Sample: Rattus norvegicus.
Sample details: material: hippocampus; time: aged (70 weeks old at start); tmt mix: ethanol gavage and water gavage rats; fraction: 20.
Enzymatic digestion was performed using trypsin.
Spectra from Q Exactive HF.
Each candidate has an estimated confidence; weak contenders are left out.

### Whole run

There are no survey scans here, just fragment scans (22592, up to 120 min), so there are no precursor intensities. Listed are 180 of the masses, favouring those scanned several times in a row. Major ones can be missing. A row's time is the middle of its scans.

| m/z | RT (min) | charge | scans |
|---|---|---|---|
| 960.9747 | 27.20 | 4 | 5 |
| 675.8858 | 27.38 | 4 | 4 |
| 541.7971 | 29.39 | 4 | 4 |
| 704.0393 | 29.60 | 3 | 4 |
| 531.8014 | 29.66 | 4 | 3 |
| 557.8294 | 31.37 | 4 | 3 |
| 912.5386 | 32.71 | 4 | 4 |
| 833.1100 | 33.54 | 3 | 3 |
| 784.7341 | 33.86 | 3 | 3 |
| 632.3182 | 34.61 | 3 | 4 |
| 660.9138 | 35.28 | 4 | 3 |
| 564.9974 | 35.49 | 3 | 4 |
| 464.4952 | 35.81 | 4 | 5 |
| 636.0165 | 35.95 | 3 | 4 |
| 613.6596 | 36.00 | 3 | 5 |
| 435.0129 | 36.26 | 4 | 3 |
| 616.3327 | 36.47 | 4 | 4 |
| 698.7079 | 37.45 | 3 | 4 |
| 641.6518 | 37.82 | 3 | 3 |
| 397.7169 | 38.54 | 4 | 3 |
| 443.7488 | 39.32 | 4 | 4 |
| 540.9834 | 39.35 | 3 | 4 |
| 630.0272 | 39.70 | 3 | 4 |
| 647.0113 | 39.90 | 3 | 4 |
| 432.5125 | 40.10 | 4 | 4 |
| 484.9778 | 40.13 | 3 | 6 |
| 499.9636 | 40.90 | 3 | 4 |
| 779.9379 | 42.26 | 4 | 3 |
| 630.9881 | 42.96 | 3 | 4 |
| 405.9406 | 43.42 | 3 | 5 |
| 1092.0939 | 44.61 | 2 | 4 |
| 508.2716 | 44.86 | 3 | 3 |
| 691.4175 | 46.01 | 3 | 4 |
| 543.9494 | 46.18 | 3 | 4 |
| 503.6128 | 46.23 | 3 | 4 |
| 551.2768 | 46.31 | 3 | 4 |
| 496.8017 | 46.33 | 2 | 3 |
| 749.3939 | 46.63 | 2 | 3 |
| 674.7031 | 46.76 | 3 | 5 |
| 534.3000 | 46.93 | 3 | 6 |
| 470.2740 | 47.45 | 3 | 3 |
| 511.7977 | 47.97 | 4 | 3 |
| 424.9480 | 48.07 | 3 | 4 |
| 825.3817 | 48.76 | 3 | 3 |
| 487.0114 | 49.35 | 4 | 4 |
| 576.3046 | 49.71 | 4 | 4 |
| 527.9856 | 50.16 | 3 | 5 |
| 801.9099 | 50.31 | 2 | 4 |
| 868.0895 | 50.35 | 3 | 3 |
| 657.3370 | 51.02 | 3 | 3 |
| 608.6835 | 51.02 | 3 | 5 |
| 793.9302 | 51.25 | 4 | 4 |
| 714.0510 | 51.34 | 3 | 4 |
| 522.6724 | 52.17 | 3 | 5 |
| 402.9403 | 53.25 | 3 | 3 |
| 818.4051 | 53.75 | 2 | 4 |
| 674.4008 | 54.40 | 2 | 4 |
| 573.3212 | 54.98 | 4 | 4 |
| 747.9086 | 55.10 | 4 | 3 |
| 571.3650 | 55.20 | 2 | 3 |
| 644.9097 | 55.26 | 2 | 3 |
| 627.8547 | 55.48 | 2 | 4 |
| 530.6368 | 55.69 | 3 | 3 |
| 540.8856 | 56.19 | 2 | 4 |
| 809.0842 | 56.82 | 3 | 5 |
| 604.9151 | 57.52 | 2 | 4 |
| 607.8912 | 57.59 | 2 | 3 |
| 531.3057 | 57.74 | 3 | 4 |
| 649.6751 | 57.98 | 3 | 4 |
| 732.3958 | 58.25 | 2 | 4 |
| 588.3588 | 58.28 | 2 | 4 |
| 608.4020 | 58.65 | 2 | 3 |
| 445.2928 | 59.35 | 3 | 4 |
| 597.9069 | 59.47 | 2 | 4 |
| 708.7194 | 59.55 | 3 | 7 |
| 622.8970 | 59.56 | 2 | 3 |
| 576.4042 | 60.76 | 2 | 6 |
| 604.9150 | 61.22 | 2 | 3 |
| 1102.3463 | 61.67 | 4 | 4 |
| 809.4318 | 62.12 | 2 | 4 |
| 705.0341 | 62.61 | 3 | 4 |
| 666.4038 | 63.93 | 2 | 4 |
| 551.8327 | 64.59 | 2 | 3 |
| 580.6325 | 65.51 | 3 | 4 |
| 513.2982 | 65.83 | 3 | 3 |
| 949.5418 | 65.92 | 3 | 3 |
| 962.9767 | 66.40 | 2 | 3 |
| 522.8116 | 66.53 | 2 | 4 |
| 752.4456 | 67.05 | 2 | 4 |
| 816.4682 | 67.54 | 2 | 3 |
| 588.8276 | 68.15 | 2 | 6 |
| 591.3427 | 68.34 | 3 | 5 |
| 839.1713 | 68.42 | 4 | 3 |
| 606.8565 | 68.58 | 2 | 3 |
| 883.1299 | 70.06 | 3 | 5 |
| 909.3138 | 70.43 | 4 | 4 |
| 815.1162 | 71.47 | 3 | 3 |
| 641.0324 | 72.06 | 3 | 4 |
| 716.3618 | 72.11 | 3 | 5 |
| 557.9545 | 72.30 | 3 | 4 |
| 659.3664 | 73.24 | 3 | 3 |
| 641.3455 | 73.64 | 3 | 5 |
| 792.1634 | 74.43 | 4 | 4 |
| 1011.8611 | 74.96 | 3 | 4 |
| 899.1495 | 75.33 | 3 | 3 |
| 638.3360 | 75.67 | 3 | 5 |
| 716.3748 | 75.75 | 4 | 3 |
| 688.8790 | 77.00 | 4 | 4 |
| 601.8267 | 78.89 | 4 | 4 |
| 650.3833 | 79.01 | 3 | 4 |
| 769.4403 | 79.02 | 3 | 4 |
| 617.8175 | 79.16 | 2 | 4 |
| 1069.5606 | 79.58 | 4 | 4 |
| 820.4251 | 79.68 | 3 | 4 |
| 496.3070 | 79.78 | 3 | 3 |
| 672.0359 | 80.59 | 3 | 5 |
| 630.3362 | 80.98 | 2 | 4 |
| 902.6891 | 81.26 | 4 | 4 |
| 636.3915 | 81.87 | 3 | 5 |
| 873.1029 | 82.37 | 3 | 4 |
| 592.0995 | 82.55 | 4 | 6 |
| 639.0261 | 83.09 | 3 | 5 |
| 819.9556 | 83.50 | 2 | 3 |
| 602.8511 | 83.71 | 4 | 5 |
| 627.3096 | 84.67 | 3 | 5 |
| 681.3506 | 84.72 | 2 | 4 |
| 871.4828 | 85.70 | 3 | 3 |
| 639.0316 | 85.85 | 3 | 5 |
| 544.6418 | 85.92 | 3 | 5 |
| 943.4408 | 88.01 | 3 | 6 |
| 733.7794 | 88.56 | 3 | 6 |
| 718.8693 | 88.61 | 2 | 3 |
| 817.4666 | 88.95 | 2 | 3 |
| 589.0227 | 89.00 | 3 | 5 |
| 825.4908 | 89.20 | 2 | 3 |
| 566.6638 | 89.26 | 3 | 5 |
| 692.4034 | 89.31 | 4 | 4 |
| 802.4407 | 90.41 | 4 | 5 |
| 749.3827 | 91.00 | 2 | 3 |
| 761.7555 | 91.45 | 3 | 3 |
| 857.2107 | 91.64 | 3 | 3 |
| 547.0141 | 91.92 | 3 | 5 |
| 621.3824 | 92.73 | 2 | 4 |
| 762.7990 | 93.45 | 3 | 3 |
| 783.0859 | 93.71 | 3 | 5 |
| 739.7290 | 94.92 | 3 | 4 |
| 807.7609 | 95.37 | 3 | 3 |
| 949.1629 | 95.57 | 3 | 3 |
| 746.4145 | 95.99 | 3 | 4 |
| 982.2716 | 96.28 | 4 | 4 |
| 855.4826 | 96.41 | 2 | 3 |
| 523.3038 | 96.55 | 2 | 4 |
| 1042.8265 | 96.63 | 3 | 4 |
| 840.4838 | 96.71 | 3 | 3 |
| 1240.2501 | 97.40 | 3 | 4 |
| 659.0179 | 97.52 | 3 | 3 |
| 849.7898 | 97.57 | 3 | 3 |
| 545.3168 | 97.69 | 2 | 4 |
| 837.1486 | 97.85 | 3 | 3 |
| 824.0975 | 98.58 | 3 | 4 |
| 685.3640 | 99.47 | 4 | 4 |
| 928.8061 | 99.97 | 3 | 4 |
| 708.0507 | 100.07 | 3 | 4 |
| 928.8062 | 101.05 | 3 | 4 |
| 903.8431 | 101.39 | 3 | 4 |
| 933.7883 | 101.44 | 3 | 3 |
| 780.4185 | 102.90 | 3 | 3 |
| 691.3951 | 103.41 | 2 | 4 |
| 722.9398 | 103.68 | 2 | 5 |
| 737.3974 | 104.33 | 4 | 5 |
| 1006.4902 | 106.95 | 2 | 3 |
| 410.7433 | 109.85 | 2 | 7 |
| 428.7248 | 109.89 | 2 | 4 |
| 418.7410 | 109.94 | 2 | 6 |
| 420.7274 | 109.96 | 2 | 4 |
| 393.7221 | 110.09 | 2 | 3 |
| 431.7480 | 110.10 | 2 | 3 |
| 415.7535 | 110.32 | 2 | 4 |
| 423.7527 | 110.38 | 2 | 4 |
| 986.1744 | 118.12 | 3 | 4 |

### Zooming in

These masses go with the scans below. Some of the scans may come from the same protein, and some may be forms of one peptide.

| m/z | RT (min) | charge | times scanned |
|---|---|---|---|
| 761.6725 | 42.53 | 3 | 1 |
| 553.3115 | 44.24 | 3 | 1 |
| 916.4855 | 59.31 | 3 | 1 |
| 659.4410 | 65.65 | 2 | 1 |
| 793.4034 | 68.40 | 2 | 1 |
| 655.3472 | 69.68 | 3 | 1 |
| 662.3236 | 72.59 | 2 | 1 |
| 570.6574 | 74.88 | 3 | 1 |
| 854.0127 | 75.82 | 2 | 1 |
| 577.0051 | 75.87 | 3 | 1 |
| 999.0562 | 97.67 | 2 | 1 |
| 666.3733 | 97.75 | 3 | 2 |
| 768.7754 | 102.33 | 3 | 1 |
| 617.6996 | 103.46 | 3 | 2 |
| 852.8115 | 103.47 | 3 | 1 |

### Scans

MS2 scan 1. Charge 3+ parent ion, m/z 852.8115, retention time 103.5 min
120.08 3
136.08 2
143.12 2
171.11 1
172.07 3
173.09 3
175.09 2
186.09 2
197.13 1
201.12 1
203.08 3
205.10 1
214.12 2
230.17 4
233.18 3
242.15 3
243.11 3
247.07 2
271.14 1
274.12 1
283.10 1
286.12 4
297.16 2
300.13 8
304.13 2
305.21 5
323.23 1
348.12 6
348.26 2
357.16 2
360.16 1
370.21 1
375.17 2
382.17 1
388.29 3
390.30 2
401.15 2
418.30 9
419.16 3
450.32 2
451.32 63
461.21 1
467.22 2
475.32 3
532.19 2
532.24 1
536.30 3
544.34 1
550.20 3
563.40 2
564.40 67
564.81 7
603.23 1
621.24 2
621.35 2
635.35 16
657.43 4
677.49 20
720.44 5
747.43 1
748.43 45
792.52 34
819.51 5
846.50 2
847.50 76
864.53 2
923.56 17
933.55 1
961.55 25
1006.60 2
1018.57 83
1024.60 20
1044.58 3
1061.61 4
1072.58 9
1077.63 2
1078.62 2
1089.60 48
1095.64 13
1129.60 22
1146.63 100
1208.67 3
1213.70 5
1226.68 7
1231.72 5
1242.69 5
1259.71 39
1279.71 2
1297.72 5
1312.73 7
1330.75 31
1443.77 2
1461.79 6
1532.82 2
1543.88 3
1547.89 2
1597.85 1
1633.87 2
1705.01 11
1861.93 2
What it could be: {"[+304.2071]-IGC[+57.0215]LVNGAGLAMATMDIIK[+304.2071]": "near certain, 99%"}
From: Succinate--CoA ligase [ADP-forming] subunit beta, mitochondrial (Sucla2, A0A8I6A1U8)
Peak assignments: 143.12 -> int GL-28, 171.11 -> int GL, 172.07 -> int NG, 173.09 -> int AT, 175.09 -> int AM-28, 186.09 -> int GAG, 203.08 -> int AM, 214.12 -> int VN, 242.15 -> int AGL, 243.11 -> int NGA, 247.07 -> int MD, 271.14 -> int VNG, 274.12 -> int C[+57.0215]L, 286.12 -> int MAT-18, 300.13 -> int NGAG, 304.13 -> int MAT, 305.21 -> tag ion, 348.12 -> int TMD, 360.16 -> int MDI, 375.17 -> int AMAT, 390.30 -> a1, 418.30 -> b1, 419.16 -> int ATMD, 451.32 -> y1, 461.21 -> int TMDI, 475.32 -> b2, 564.40 -> y2, 635.35 -> b3, 677.49 -> y3, 720.44 -> a4, 748.43 -> b4, 792.52 -> y4, 819.51 -> a5, 847.50 -> b5, 923.56 -> y5, 933.55 -> a6, 961.55 -> b6, 1006.60 -> y6-18, 1018.57 -> b7, 1024.60 -> y6, 1061.61 -> a8, 1072.58 -> b8-17, 1077.63 -> y7-18, 1078.62 -> y7-17, 1089.60 -> b8, 1095.64 -> y7, 1129.60 -> b9-17, 1146.63 -> b9, 1208.67 -> y8-18, 1226.68 -> y8, 1231.72 -> a10, 1242.69 -> b10-17, 1259.71 -> b10, 1279.71 -> y9-18, 1297.72 -> y9, 1312.73 -> b11-18, 1330.75 -> b11, 1443.77 -> b12-18, 1461.79 -> b12, 1532.82 -> b13, 1633.87 -> b14, 1861.93 -> b16-18

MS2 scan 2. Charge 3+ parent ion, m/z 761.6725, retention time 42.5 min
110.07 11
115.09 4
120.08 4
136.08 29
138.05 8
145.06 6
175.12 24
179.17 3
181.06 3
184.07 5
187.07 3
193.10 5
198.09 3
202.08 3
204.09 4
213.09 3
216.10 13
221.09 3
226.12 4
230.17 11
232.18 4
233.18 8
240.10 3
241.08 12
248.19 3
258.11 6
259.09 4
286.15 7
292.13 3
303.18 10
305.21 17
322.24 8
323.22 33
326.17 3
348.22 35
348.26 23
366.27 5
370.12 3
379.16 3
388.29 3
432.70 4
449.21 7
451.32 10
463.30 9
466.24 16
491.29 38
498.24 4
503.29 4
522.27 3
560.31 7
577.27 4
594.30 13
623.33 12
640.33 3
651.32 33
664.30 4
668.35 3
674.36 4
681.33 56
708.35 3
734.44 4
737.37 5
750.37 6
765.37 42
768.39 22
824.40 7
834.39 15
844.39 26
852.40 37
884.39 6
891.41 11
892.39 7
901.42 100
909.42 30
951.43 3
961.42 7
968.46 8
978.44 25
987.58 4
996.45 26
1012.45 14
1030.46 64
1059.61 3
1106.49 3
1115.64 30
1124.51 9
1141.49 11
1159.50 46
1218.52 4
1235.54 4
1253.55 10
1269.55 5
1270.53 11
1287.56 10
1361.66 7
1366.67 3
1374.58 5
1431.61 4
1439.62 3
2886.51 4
What it could be: {"[+304.2071]-WC[+57.0215]NSGSQEEGYSQYQR": "near certain, 99%"}
From: THO complex subunit 7 (Thoc7, A0A8I6ABD9)
Peak assignments: 136.08 -> Y immonium, 145.06 -> int SG, 175.12 -> y1, 184.07 -> int NS-18, 187.07 -> int EG, 193.10 -> int GY-28, 198.09 -> int SQ-18, 202.08 -> int NS, 216.10 -> int SQ, 221.09 -> int GY, 240.10 -> int QE-18, 241.08 -> int EE-18, 258.11 -> int QE, 259.09 -> int EE, 286.15 -> y2-17, 292.13 -> int QY, 303.18 -> y2, 305.21 -> tag ion, 379.16 -> int YSQ, 449.21 -> y3-17, 463.30 -> a1, 466.24 -> y3, 491.29 -> b1, 577.27 -> y4-17, 594.30 -> y4, 623.33 -> a2, 651.32 -> b2, 664.30 -> y5-17, 681.33 -> y5, 737.37 -> a3, 765.37 -> b3, 824.40 -> a4, 834.39 -> b4-18, 844.39 -> y6, 852.40 -> b4, 884.39 -> y7-17, 891.41 -> b5-18, 892.39 -> b5-17, 901.42 -> y7, 909.42 -> b5, 968.46 -> a6, 978.44 -> b6-18, 996.45 -> b6, 1012.45 -> y8-18, 1030.46 -> y8, 1106.49 -> b7-18, 1124.51 -> b7, 1141.49 -> y9-18, 1159.50 -> y9, 1235.54 -> b8-18, 1253.55 -> b8, 1269.55 -> y10-18, 1270.53 -> y10-17, 1287.56 -> y10, 1374.58 -> y11, 1431.61 -> y12, 1439.62 -> b10

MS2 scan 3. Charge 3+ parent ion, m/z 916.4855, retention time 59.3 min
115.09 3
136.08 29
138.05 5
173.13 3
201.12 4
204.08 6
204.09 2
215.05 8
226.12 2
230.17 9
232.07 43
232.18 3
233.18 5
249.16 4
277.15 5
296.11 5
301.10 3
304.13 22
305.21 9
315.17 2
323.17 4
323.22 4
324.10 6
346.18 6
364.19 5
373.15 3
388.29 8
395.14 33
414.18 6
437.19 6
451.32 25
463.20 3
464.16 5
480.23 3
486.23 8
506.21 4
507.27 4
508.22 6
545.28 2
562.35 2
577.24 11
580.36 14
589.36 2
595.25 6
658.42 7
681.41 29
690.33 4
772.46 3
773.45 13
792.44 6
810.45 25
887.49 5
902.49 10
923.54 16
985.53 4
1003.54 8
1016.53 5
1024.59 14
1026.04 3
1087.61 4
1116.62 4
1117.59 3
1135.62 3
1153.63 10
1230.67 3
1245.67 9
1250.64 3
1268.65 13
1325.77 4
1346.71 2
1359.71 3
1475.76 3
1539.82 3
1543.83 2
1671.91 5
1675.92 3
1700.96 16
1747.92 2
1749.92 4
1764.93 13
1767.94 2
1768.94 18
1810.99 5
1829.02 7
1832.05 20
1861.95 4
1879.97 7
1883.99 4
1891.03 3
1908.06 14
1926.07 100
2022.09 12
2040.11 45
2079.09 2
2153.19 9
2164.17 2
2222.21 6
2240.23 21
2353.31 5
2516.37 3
What it could be: {"AC[+57.0215]YLSINPQK[+304.2071]DETLETEK[+304.2071]": "near certain, 99%"}
From: Alpha-centractin (Actr1a, P85515)
Peak assignments: 136.08 -> Y immonium, 173.13 -> int LS-28, 201.12 -> int LS, 204.08 -> a2, 226.12 -> int PQ, 232.07 -> b2, 249.16 -> int YL-28, 277.15 -> int YL, 296.11 -> int C[+57.0215]Y-28, 305.21 -> tag ion, 315.17 -> int SIN, 324.10 -> int C[+57.0215]Y, 346.18 -> int YLS-18, 364.19 -> int YLS, 395.14 -> b3, 437.19 -> int C[+57.0215]YL, 451.32 -> y1, 480.23 -> a4, 508.22 -> b4, 562.35 -> y2-18, 577.24 -> b5-18, 580.36 -> y2, 595.25 -> b5, 658.42 -> int PQK[+304.2071], 681.41 -> y3, 690.33 -> b6-18, 772.46 -> int NPQK[+304.2071], 773.45 -> int PQK[+304.2071]D, 792.44 -> y4-18, 810.45 -> y4, 902.49 -> int PQK[+304.2071]DE, 923.54 -> y5, 1003.54 -> int PQK[+304.2071]DET, 1024.59 -> y6, 1135.62 -> y7-18, 1153.63 -> y7, 1250.64 -> y8-18, 1268.65 -> y8, 1700.96 -> y9, 1810.99 -> y10-18, 1829.02 -> y10, 1908.06 -> y11-18, 1926.07 -> y11, 2022.09 -> y12-18, 2040.11 -> y12, 2153.19 -> y13, 2222.21 -> y14-18, 2240.23 -> y14, 2353.31 -> y15, 2516.37 -> y16

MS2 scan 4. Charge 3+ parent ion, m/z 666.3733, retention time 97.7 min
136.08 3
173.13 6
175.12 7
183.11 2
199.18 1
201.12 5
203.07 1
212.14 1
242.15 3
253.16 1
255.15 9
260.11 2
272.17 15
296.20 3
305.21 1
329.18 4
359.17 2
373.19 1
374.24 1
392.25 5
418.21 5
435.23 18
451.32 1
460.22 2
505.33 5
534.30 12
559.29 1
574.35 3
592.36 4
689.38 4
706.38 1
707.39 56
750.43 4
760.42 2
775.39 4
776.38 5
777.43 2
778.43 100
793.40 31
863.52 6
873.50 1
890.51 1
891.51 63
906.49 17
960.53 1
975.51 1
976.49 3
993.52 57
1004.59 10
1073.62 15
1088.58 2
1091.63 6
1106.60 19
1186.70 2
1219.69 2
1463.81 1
What it could be: {"[+304.2071]-SLSDALISLQMVYPR": "near certain, 99%"}
From: Nck-associated protein 1 (Nckap1, P55161)
Peak assignments: 136.08 -> Y immonium, 173.13 -> int LS-28, 175.12 -> y1, 183.11 -> int LS-18, 201.12 -> int LS, 203.07 -> int SD, 242.15 -> int LQ, 255.15 -> y2-17, 260.11 -> int QM, 272.17 -> y2, 305.21 -> tag ion, 329.18 -> int SLQ, 359.17 -> int QMV, 373.19 -> int LQM, 392.25 -> b1, 418.21 -> y3-17, 435.23 -> y3, 460.22 -> int SLQM, 505.33 -> b2, 534.30 -> y4, 574.35 -> b3-18, 592.36 -> b3, 689.38 -> b4-18, 707.39 -> b4, 750.43 -> a5, 760.42 -> b5-18, 776.38 -> y6-17, 778.43 -> b5, 793.40 -> y6, 863.52 -> a6, 873.50 -> b6-18, 891.51 -> b6, 906.49 -> y7, 975.51 -> y8-18, 976.49 -> y8-17, 993.52 -> y8, 1004.59 -> b7, 1073.62 -> b8-18, 1088.58 -> y9-18, 1091.63 -> b8, 1106.60 -> y9, 1186.70 -> b9-18, 1219.69 -> y10, 1463.81 -> b11

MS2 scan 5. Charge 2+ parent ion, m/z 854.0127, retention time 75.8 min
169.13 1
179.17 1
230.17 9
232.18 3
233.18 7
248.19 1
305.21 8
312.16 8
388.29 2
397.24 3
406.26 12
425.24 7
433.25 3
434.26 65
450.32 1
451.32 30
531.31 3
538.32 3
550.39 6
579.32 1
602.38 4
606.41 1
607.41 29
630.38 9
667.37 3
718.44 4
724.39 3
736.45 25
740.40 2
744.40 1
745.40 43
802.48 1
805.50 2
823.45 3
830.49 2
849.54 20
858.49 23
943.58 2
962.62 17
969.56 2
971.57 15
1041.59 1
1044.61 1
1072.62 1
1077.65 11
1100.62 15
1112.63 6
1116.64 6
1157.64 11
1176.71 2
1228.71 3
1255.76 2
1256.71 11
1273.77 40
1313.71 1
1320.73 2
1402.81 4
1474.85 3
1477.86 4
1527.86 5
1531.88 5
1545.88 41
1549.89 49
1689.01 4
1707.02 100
What it could be: {"[+304.2071]-EPVDIIEGVK[+304.2071]": "near certain, 99%"}
From: Succinate--CoA ligase [ADP-forming] subunit beta, mitochondrial (Sucla2, A0A8I6A1U8)
Peak assignments: 305.21 -> tag ion, 312.16 -> int PVD, 406.26 -> a1, 425.24 -> int PVDI, 434.26 -> b1, 451.32 -> y1, 531.31 -> b2, 538.32 -> int PVDII, 550.39 -> y2, 602.38 -> a3, 607.41 -> y3, 630.38 -> b3, 667.37 -> int PVDIIE, 718.44 -> y4-18, 736.45 -> y4, 745.40 -> b4, 830.49 -> a5, 849.54 -> y5, 858.49 -> b5, 943.58 -> a6, 962.62 -> y6, 971.57 -> b6, 1072.62 -> a7, 1077.65 -> y7, 1100.62 -> b7, 1157.64 -> b8, 1176.71 -> y8, 1228.71 -> a9, 1255.76 -> y9-18, 1256.71 -> b9, 1273.77 -> y9, 1707.02 -> precursor

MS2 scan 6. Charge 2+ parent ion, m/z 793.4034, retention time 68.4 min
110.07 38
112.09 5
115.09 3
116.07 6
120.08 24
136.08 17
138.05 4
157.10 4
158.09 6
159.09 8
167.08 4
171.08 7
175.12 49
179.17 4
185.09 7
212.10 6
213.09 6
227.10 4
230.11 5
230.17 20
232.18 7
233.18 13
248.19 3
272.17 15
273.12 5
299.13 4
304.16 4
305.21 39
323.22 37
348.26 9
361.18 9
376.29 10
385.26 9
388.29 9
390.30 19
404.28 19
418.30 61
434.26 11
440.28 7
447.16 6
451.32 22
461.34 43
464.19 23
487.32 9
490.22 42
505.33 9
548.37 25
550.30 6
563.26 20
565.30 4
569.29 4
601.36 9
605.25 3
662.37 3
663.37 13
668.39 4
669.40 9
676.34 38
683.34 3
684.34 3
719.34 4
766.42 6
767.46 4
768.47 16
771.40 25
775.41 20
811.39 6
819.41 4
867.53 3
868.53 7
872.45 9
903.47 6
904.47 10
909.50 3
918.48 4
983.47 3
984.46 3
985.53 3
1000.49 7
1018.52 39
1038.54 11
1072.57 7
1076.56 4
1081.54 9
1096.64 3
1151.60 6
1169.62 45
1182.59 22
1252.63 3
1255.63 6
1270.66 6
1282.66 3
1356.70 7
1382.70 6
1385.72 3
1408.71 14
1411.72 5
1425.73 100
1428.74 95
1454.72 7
What it could be: {"[+304.2071]-IC[+47.9847]NQVLVC[+57.0215]ER": "very likely, 90%"}
From: Succinate--CoA ligase [ADP-forming] subunit beta, mitochondrial (Sucla2, A0A8I6A1U8)
Peak assignments: 112.09 -> R-17 immonium, 158.09 -> y1-17, 175.12 -> y1, 304.16 -> y2, 305.21 -> tag ion, 390.30 -> a1, 418.30 -> b1, 440.28 -> int QVLV, 447.16 -> y3-17, 464.19 -> y3, 563.26 -> y4, 569.29 -> b2, 676.34 -> y5, 683.34 -> b3, 775.41 -> y6, 811.39 -> b4, 903.47 -> y7, 1000.49 -> y8-17

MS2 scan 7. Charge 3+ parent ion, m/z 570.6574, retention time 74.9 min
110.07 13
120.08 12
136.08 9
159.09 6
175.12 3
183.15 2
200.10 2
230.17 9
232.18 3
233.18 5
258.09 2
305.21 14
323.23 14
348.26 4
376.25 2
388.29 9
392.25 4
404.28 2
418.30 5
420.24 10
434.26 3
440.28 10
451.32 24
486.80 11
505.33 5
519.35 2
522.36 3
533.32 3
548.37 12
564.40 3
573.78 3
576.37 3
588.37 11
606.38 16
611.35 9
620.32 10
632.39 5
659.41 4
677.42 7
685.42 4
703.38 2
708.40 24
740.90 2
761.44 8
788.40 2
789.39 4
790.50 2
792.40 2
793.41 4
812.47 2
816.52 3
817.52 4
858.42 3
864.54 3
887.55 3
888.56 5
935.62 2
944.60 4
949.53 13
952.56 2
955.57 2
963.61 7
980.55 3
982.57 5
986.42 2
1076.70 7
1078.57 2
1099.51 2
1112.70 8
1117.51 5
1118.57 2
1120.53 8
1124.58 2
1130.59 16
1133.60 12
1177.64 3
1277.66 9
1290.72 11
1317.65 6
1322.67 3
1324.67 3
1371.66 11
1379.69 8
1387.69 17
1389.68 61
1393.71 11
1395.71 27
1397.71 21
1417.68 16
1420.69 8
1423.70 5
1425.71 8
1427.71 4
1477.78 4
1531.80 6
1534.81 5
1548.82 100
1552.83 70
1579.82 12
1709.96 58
What it could be: {"[+304.2071]-DIVEYAELK[+304.2071] with a sodium ion in place of a proton (+21.982 Da); the site is not settled": "toss-up, 40%"}
From: Cytoplasmic FMR1-interacting protein (Cyfip1, A0ABK0LKV3), if the peptide is right
Peak assignments: 136.08 -> Y immonium, 305.21 -> tag ion, 392.25 -> a1, 420.24 -> b1, 451.32 -> y1, 505.33 -> a2, 533.32 -> b2, 564.40 -> y2, 632.39 -> b3, 761.44 -> b4, 949.53 -> y5, 1078.57 -> y6, 1177.64 -> y7, 1290.72 -> y8, 1709.96 -> precursor

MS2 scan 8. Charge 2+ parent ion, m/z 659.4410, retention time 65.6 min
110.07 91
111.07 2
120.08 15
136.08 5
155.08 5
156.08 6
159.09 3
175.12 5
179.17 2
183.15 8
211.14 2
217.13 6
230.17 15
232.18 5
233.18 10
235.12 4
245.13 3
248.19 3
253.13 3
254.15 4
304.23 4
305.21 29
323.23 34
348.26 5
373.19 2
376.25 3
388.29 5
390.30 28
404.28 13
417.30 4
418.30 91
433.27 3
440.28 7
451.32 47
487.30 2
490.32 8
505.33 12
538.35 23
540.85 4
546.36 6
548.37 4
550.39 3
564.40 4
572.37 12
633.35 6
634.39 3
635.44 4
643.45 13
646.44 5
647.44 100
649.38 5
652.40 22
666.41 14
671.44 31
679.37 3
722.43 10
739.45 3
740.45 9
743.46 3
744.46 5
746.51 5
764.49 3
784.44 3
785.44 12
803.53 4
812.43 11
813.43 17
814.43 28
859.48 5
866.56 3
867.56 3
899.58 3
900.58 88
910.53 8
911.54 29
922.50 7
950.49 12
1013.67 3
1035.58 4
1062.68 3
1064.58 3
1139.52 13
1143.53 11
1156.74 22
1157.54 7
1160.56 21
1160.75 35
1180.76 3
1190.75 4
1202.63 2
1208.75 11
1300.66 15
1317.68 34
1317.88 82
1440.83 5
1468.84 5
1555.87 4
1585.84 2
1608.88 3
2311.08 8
What it could be: {"[+304.2071]-LPGVPVK[+304.2071]": "near certain, 99%"}
From: Polyribonucleotide nucleotidyltransferase 1, mitochondrial (Pnpt1, G3V6G7)
Peak assignments: 254.15 -> int PGV, 305.21 -> tag ion, 390.30 -> a1, 418.30 -> b1, 451.32 -> y1, 550.39 -> y2, 572.37 -> b3, 643.45 -> a4, 647.44 -> y3, 671.44 -> b4, 746.51 -> y4, 803.53 -> y5, 867.56 -> b6, 900.58 -> y6, 1317.88 -> precursor
Likely co-fragmented peptide: [+304.2071]-VTFC[+57.0215]HLPFQSK[+304.2071]/3 at m/z 658.04, with 505.33 -> b2, 538.35 -> y2, 652.40 -> b3, 666.41 -> y3, 812.43 -> b4, 910.53 -> y5

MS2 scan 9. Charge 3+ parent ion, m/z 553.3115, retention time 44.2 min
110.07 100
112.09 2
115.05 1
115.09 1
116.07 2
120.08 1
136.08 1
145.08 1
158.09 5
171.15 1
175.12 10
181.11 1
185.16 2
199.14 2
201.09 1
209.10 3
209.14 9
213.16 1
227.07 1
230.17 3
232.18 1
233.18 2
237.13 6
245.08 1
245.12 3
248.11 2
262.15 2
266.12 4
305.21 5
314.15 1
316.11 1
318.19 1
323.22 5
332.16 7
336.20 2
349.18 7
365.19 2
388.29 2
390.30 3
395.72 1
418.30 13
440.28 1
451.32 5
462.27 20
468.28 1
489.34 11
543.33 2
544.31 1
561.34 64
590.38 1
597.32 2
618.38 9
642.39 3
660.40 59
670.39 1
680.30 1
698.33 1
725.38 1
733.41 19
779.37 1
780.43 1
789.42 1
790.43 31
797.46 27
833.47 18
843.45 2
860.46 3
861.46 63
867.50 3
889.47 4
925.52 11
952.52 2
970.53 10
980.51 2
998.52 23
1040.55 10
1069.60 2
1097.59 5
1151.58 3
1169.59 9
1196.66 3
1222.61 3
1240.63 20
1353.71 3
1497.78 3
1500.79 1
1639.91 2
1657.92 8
What it could be: {"[+304.2071]-LAEDGAHVVISSR": "near certain, 99%"}
From: Dehydrogenase/reductase SDR family member 4 (Dhrs4, Q8VID1)
Peak assignments: 110.07 -> H immonium, 112.09 -> R-17 immonium, 158.09 -> y1-17, 171.15 -> int VV-28, 175.12 -> y1, 181.11 -> int AH-28, 185.16 -> int VI-28, 199.14 -> int VV, 201.09 -> int AE, 209.10 -> int AH, 209.14 -> int HV-28, 213.16 -> int VI, 227.07 -> int ED-18, 237.13 -> int HV, 245.08 -> int ED, 245.12 -> y2-17, 262.15 -> y2, 266.12 -> int GAH, 305.21 -> tag ion, 316.11 -> int AED, 332.16 -> y3-17, 349.18 -> y3, 365.19 -> int GAHV, 390.30 -> a1, 418.30 -> b1, 462.27 -> y4, 489.34 -> b2, 543.33 -> y5-18, 544.31 -> y5-17, 561.34 -> y5, 590.38 -> a3, 618.38 -> b3, 642.39 -> y6-18, 660.40 -> y6, 733.41 -> b4, 780.43 -> y7-17, 790.43 -> b5, 797.46 -> y7, 833.47 -> a6, 843.45 -> b6-18, 861.46 -> b6, 925.52 -> y9, 970.53 -> a7, 980.51 -> b7-18, 998.52 -> b7, 1040.55 -> y10, 1069.60 -> a8, 1097.59 -> b8, 1151.58 -> y11-18, 1169.59 -> y11, 1196.66 -> b9, 1222.61 -> y12-18, 1240.63 -> y12, 1657.92 -> precursor

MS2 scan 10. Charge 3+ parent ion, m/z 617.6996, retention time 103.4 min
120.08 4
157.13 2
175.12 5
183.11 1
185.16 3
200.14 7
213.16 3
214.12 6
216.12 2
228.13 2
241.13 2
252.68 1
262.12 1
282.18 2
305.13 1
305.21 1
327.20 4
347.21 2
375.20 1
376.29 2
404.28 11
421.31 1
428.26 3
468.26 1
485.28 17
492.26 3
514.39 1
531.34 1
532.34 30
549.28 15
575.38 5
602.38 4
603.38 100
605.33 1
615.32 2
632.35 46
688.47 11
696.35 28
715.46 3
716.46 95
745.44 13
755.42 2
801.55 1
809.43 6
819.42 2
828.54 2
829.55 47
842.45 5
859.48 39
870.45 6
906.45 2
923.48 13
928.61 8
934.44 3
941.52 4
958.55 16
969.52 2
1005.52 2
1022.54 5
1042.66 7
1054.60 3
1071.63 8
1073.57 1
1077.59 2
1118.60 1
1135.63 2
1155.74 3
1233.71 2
What it could be: {"[+304.2071]-VQAILVNIFGGIM[+15.9949]R": "near certain, 99%"}
From: Succinate--CoA ligase [ADP-forming] subunit beta, mitochondrial (Sucla2, A0A8I6A1U8)
Peak assignments: 120.08 -> F immonium, 175.12 -> y1, 185.16 -> int LV-28, 200.14 -> int NI-28, 213.16 -> int LV, 214.12 -> int VN, 228.13 -> int NI, 262.12 -> int FGG, 305.13 -> y2-17, 305.21 -> tag ion, 327.20 -> int LVN, 375.20 -> int NIF, 376.29 -> a1, 404.28 -> b1, 428.26 -> y4-64, 485.28 -> y5-64, 492.26 -> y4, 532.34 -> b2, 549.28 -> y5, 575.38 -> a3, 603.38 -> b3, 632.35 -> y6-64, 688.47 -> a4, 696.35 -> y6, 716.46 -> b4, 745.44 -> y7-64, 801.55 -> a5, 809.43 -> y7, 829.55 -> b5, 859.48 -> y8-64, 906.45 -> y8-17, 923.48 -> y8, 928.61 -> b6, 958.55 -> y9-64, 1005.52 -> y9-17, 1022.54 -> y9, 1042.66 -> b7, 1071.63 -> y10-64, 1118.60 -> y10-17, 1135.63 -> y10, 1155.74 -> b8

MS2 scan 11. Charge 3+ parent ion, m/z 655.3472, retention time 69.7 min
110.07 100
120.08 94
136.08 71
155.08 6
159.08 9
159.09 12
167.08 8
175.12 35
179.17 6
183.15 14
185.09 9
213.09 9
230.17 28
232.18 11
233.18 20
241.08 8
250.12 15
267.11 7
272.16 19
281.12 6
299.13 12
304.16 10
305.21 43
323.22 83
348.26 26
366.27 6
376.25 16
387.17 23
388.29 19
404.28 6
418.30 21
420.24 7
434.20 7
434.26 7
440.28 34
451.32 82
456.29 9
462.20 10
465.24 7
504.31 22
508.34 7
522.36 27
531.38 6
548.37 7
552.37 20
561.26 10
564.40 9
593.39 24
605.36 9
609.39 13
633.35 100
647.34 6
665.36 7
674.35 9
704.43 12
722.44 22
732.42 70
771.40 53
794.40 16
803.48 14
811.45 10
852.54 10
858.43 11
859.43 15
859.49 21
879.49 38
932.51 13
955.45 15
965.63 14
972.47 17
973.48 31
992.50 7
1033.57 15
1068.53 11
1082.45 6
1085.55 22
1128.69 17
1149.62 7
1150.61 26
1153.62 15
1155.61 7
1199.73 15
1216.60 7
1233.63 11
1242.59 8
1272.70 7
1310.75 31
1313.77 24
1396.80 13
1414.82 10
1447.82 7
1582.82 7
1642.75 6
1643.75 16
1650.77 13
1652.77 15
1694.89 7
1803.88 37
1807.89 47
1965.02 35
What it could be: {"[+304.2071]-AQEVFLNSPLQEER": "very likely, 90%"}
Peak assignments: 120.08 -> F immonium, 175.12 -> y1, 281.12 -> int NSP-18, 299.13 -> int NSP, 304.16 -> y2, 305.21 -> tag ion, 348.26 -> a1, 376.25 -> b1, 504.31 -> b2, 561.26 -> y4, 605.36 -> a3, 633.35 -> b3, 674.35 -> y5, 704.43 -> a4, 732.42 -> b4, 771.40 -> y6, 858.43 -> y7, 879.49 -> b5, 955.45 -> y8-17, 972.47 -> y8, 1068.53 -> y9-17, 1085.55 -> y9

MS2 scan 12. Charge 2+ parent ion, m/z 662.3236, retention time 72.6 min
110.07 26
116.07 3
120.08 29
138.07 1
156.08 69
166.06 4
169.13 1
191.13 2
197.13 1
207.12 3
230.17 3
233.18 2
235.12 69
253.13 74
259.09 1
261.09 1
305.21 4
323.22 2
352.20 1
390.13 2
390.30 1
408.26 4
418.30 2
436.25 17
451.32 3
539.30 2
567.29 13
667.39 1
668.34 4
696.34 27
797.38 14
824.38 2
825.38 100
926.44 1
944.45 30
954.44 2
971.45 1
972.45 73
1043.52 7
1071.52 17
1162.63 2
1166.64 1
What it could be: {"[+304.2071]-MMEEFVPH": "near certain, 99%"}
From: Nck-associated protein 1 (Nckap1, P55161)
Peak assignments: 110.07 -> H immonium, 120.08 -> F immonium, 138.07 -> y1-18, 156.08 -> y1, 169.13 -> int VP-28, 197.13 -> int VP, 235.12 -> y2-18, 253.13 -> y2, 259.09 -> int EE, 261.09 -> int ME, 305.21 -> tag ion, 352.20 -> y3, 390.13 -> int MEE, 408.26 -> a1, 436.25 -> b1, 539.30 -> a2, 567.29 -> b2, 668.34 -> a3, 696.34 -> b3, 797.38 -> a4, 825.38 -> b4, 944.45 -> a5, 954.44 -> b5-18, 972.45 -> b5, 1043.52 -> a6, 1071.52 -> b6

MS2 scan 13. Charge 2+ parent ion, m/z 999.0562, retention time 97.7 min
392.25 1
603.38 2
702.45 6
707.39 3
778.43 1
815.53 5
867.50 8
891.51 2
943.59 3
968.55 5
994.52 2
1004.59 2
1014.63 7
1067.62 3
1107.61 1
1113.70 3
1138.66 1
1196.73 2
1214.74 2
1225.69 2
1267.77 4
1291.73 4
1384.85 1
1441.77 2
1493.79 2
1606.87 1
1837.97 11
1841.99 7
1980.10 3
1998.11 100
The same neutral mass as scan 4, at another charge and at about the same time. Shared peaks include scan 4's b1, b4, b5, b6 and b7.
What it could be: {"[+304.2071]-SLSDALISLQMVYPR": "very likely, 90%"}
From: Nck-associated protein 1 (Nckap1, P55161)
Peak assignments: 392.25 -> b1, 707.39 -> b4, 778.43 -> b5, 891.51 -> b6, 1004.59 -> b7

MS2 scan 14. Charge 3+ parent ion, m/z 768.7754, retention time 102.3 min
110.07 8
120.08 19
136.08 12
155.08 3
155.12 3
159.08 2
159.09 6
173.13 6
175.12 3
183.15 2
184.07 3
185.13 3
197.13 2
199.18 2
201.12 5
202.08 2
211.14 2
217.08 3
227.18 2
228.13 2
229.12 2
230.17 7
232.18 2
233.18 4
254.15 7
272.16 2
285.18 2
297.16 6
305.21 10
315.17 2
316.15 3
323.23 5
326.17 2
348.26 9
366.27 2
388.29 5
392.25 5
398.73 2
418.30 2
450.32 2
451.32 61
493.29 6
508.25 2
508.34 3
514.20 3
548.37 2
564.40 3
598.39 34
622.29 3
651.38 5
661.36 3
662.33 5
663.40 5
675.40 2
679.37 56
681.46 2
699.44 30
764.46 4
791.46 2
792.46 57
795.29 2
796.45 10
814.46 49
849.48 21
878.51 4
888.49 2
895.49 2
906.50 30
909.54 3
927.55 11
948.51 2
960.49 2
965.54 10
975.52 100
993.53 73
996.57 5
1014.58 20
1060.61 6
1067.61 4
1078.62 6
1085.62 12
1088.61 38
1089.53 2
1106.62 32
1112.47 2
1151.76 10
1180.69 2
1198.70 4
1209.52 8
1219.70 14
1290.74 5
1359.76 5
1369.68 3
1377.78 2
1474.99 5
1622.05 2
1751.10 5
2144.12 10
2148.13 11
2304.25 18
What it could be: {"[+304.2071]-STWIGGSILASLDTFK[+304.2071]": "near certain, 99%"}
From: Alpha-centractin (Actr1a, P85515)
Peak assignments: 120.08 -> F immonium, 159.08 -> int AS, 159.09 -> W immonium, 173.13 -> int SI-28, 184.07 -> int GGS-18, 185.13 -> int LA, 199.18 -> int IL-28, 201.12 -> int SI, 202.08 -> int GGS, 217.08 -> int DT, 227.18 -> int IL, 228.13 -> int IGG, 229.12 -> int LD, 254.15 -> int LAS-18, 272.16 -> int LAS, 305.21 -> tag ion, 315.17 -> int IGGS, 316.15 -> int SLD, 392.25 -> b1, 398.73 -> y4-18^2, 451.32 -> y1, 493.29 -> b2, 598.39 -> y2, 651.38 -> a3, 661.36 -> b3-18, 679.37 -> b3, 699.44 -> y3, 764.46 -> a4, 792.46 -> b4, 796.45 -> y4-18, 814.46 -> y4, 849.48 -> b5, 878.51 -> a6, 888.49 -> b6-18, 906.50 -> b6, 909.54 -> y5-18, 927.55 -> y5, 965.54 -> a7, 975.52 -> b7-18, 993.53 -> b7, 996.57 -> y6-18, 1014.58 -> y6, 1067.61 -> y7-18, 1078.62 -> a8, 1085.62 -> y7, 1088.61 -> b8-18, 1106.62 -> b8, 1180.69 -> y8-18, 1198.70 -> y8, 1219.70 -> b9, 1290.74 -> b10, 1359.76 -> b11-18, 1377.78 -> b11

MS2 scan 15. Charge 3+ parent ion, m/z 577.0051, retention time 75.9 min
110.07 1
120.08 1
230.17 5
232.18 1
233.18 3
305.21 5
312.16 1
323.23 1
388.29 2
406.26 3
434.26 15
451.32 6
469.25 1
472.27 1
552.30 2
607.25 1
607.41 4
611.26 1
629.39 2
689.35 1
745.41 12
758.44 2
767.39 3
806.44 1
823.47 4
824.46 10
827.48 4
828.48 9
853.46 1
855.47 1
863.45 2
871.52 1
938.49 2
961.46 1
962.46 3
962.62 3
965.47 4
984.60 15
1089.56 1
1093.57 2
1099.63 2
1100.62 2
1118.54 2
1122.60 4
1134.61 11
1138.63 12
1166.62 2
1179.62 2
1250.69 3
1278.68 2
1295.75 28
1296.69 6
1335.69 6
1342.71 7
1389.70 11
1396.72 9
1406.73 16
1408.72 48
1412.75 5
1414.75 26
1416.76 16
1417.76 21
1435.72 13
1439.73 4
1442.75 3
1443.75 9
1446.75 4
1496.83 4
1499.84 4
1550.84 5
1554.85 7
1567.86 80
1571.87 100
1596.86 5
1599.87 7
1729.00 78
What it could be: {"[+304.2071]-EPVDIIEGVK[+304.2071] with a sodium ion in place of a proton (+21.982 Da) (unlocalised)": "toss-up, 40%"}
From: Succinate--CoA ligase [ADP-forming] subunit beta, mitochondrial (Sucla2, A0A8I6A1U8), if the peptide is right
Peak assignments: 305.21 -> tag ion, 406.26 -> a1, 434.26 -> b1, 451.32 -> y1, 607.41 -> y3, 745.41 -> b4, 758.44 -> y4, 871.52 -> y5, 984.60 -> y6, 1099.63 -> y7, 1122.60 -> b7, 1179.62 -> b8, 1250.69 -> a9, 1278.68 -> b9, 1295.75 -> y9, 1729.00 -> precursor

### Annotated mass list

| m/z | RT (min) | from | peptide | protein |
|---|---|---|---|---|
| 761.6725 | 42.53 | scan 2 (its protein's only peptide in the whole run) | [+304.2071]-WC[+57.0215]NSGSQEEGYSQYQR | Thoc7 (rests on one peptide) |
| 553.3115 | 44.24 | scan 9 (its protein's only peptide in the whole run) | [+304.2071]-LAEDGAHVVISSR | Dhrs4 (rests on one peptide) |
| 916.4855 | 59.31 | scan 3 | AC[+57.0215]YLSINPQK[+304.2071]DETLETEK[+304.2071] | Actr1a |
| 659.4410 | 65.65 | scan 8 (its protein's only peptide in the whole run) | [+304.2071]-LPGVPVK[+304.2071] | Pnpt1 (rests on one peptide) |
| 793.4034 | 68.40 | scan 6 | [+304.2071]-IC[+47.9847]NQVLVC[+57.0215]ER | Sucla2 |
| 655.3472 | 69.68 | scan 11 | [+304.2071]-AQEVFLNSPLQEER | - |
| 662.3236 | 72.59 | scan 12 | [+304.2071]-MMEEFVPH | Nckap1 |
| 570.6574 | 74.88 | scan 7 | [+304.2071]-DIVEYAELK[+304.2071] + a sodium ion in place of a proton (+21.982 Da) (site open) (only a guess) | Cyfip1, if the peptide is right |
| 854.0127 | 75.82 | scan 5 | [+304.2071]-EPVDIIEGVK[+304.2071] | Sucla2 |
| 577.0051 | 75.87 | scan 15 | [+304.2071]-EPVDIIEGVK[+304.2071] + a sodium ion in place of a proton (+21.982 Da) (site open) (only a guess) | Sucla2, if the peptide is right |
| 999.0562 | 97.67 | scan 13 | [+304.2071]-SLSDALISLQMVYPR | Nckap1 |
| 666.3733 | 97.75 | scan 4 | [+304.2071]-SLSDALISLQMVYPR | Nckap1 |
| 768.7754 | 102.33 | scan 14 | [+304.2071]-STWIGGSILASLDTFK[+304.2071] | Actr1a |
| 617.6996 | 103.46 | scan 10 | [+304.2071]-VQAILVNIFGGIM[+15.9949]R | Sucla2 |
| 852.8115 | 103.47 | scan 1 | [+304.2071]-IGC[+57.0215]LVNGAGLAMATMDIIK[+304.2071] | Sucla2 |

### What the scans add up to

- Scans 1, 5, 6 and 10: 4 peptides of Succinate--CoA ligase [ADP-forming] subunit beta, mitochondrial (Sucla2, A0A8I6A1U8). These scans cover residues 153-162, 208-217, 306-324 and 358-371 of its 451 residues. Scan 15 may belong here too.
- Scans 3 and 14: 2 peptides of Alpha-centractin (Actr1a, P85515). These scans cover residues 221-238 and 339-354 of its 376 residues.
- Scans 4, 12 and 13: 2 peptides of Nck-associated protein 1 (Nckap1, P55161). These scans cover residues 192-199 and 202-216 of its 1128 residues.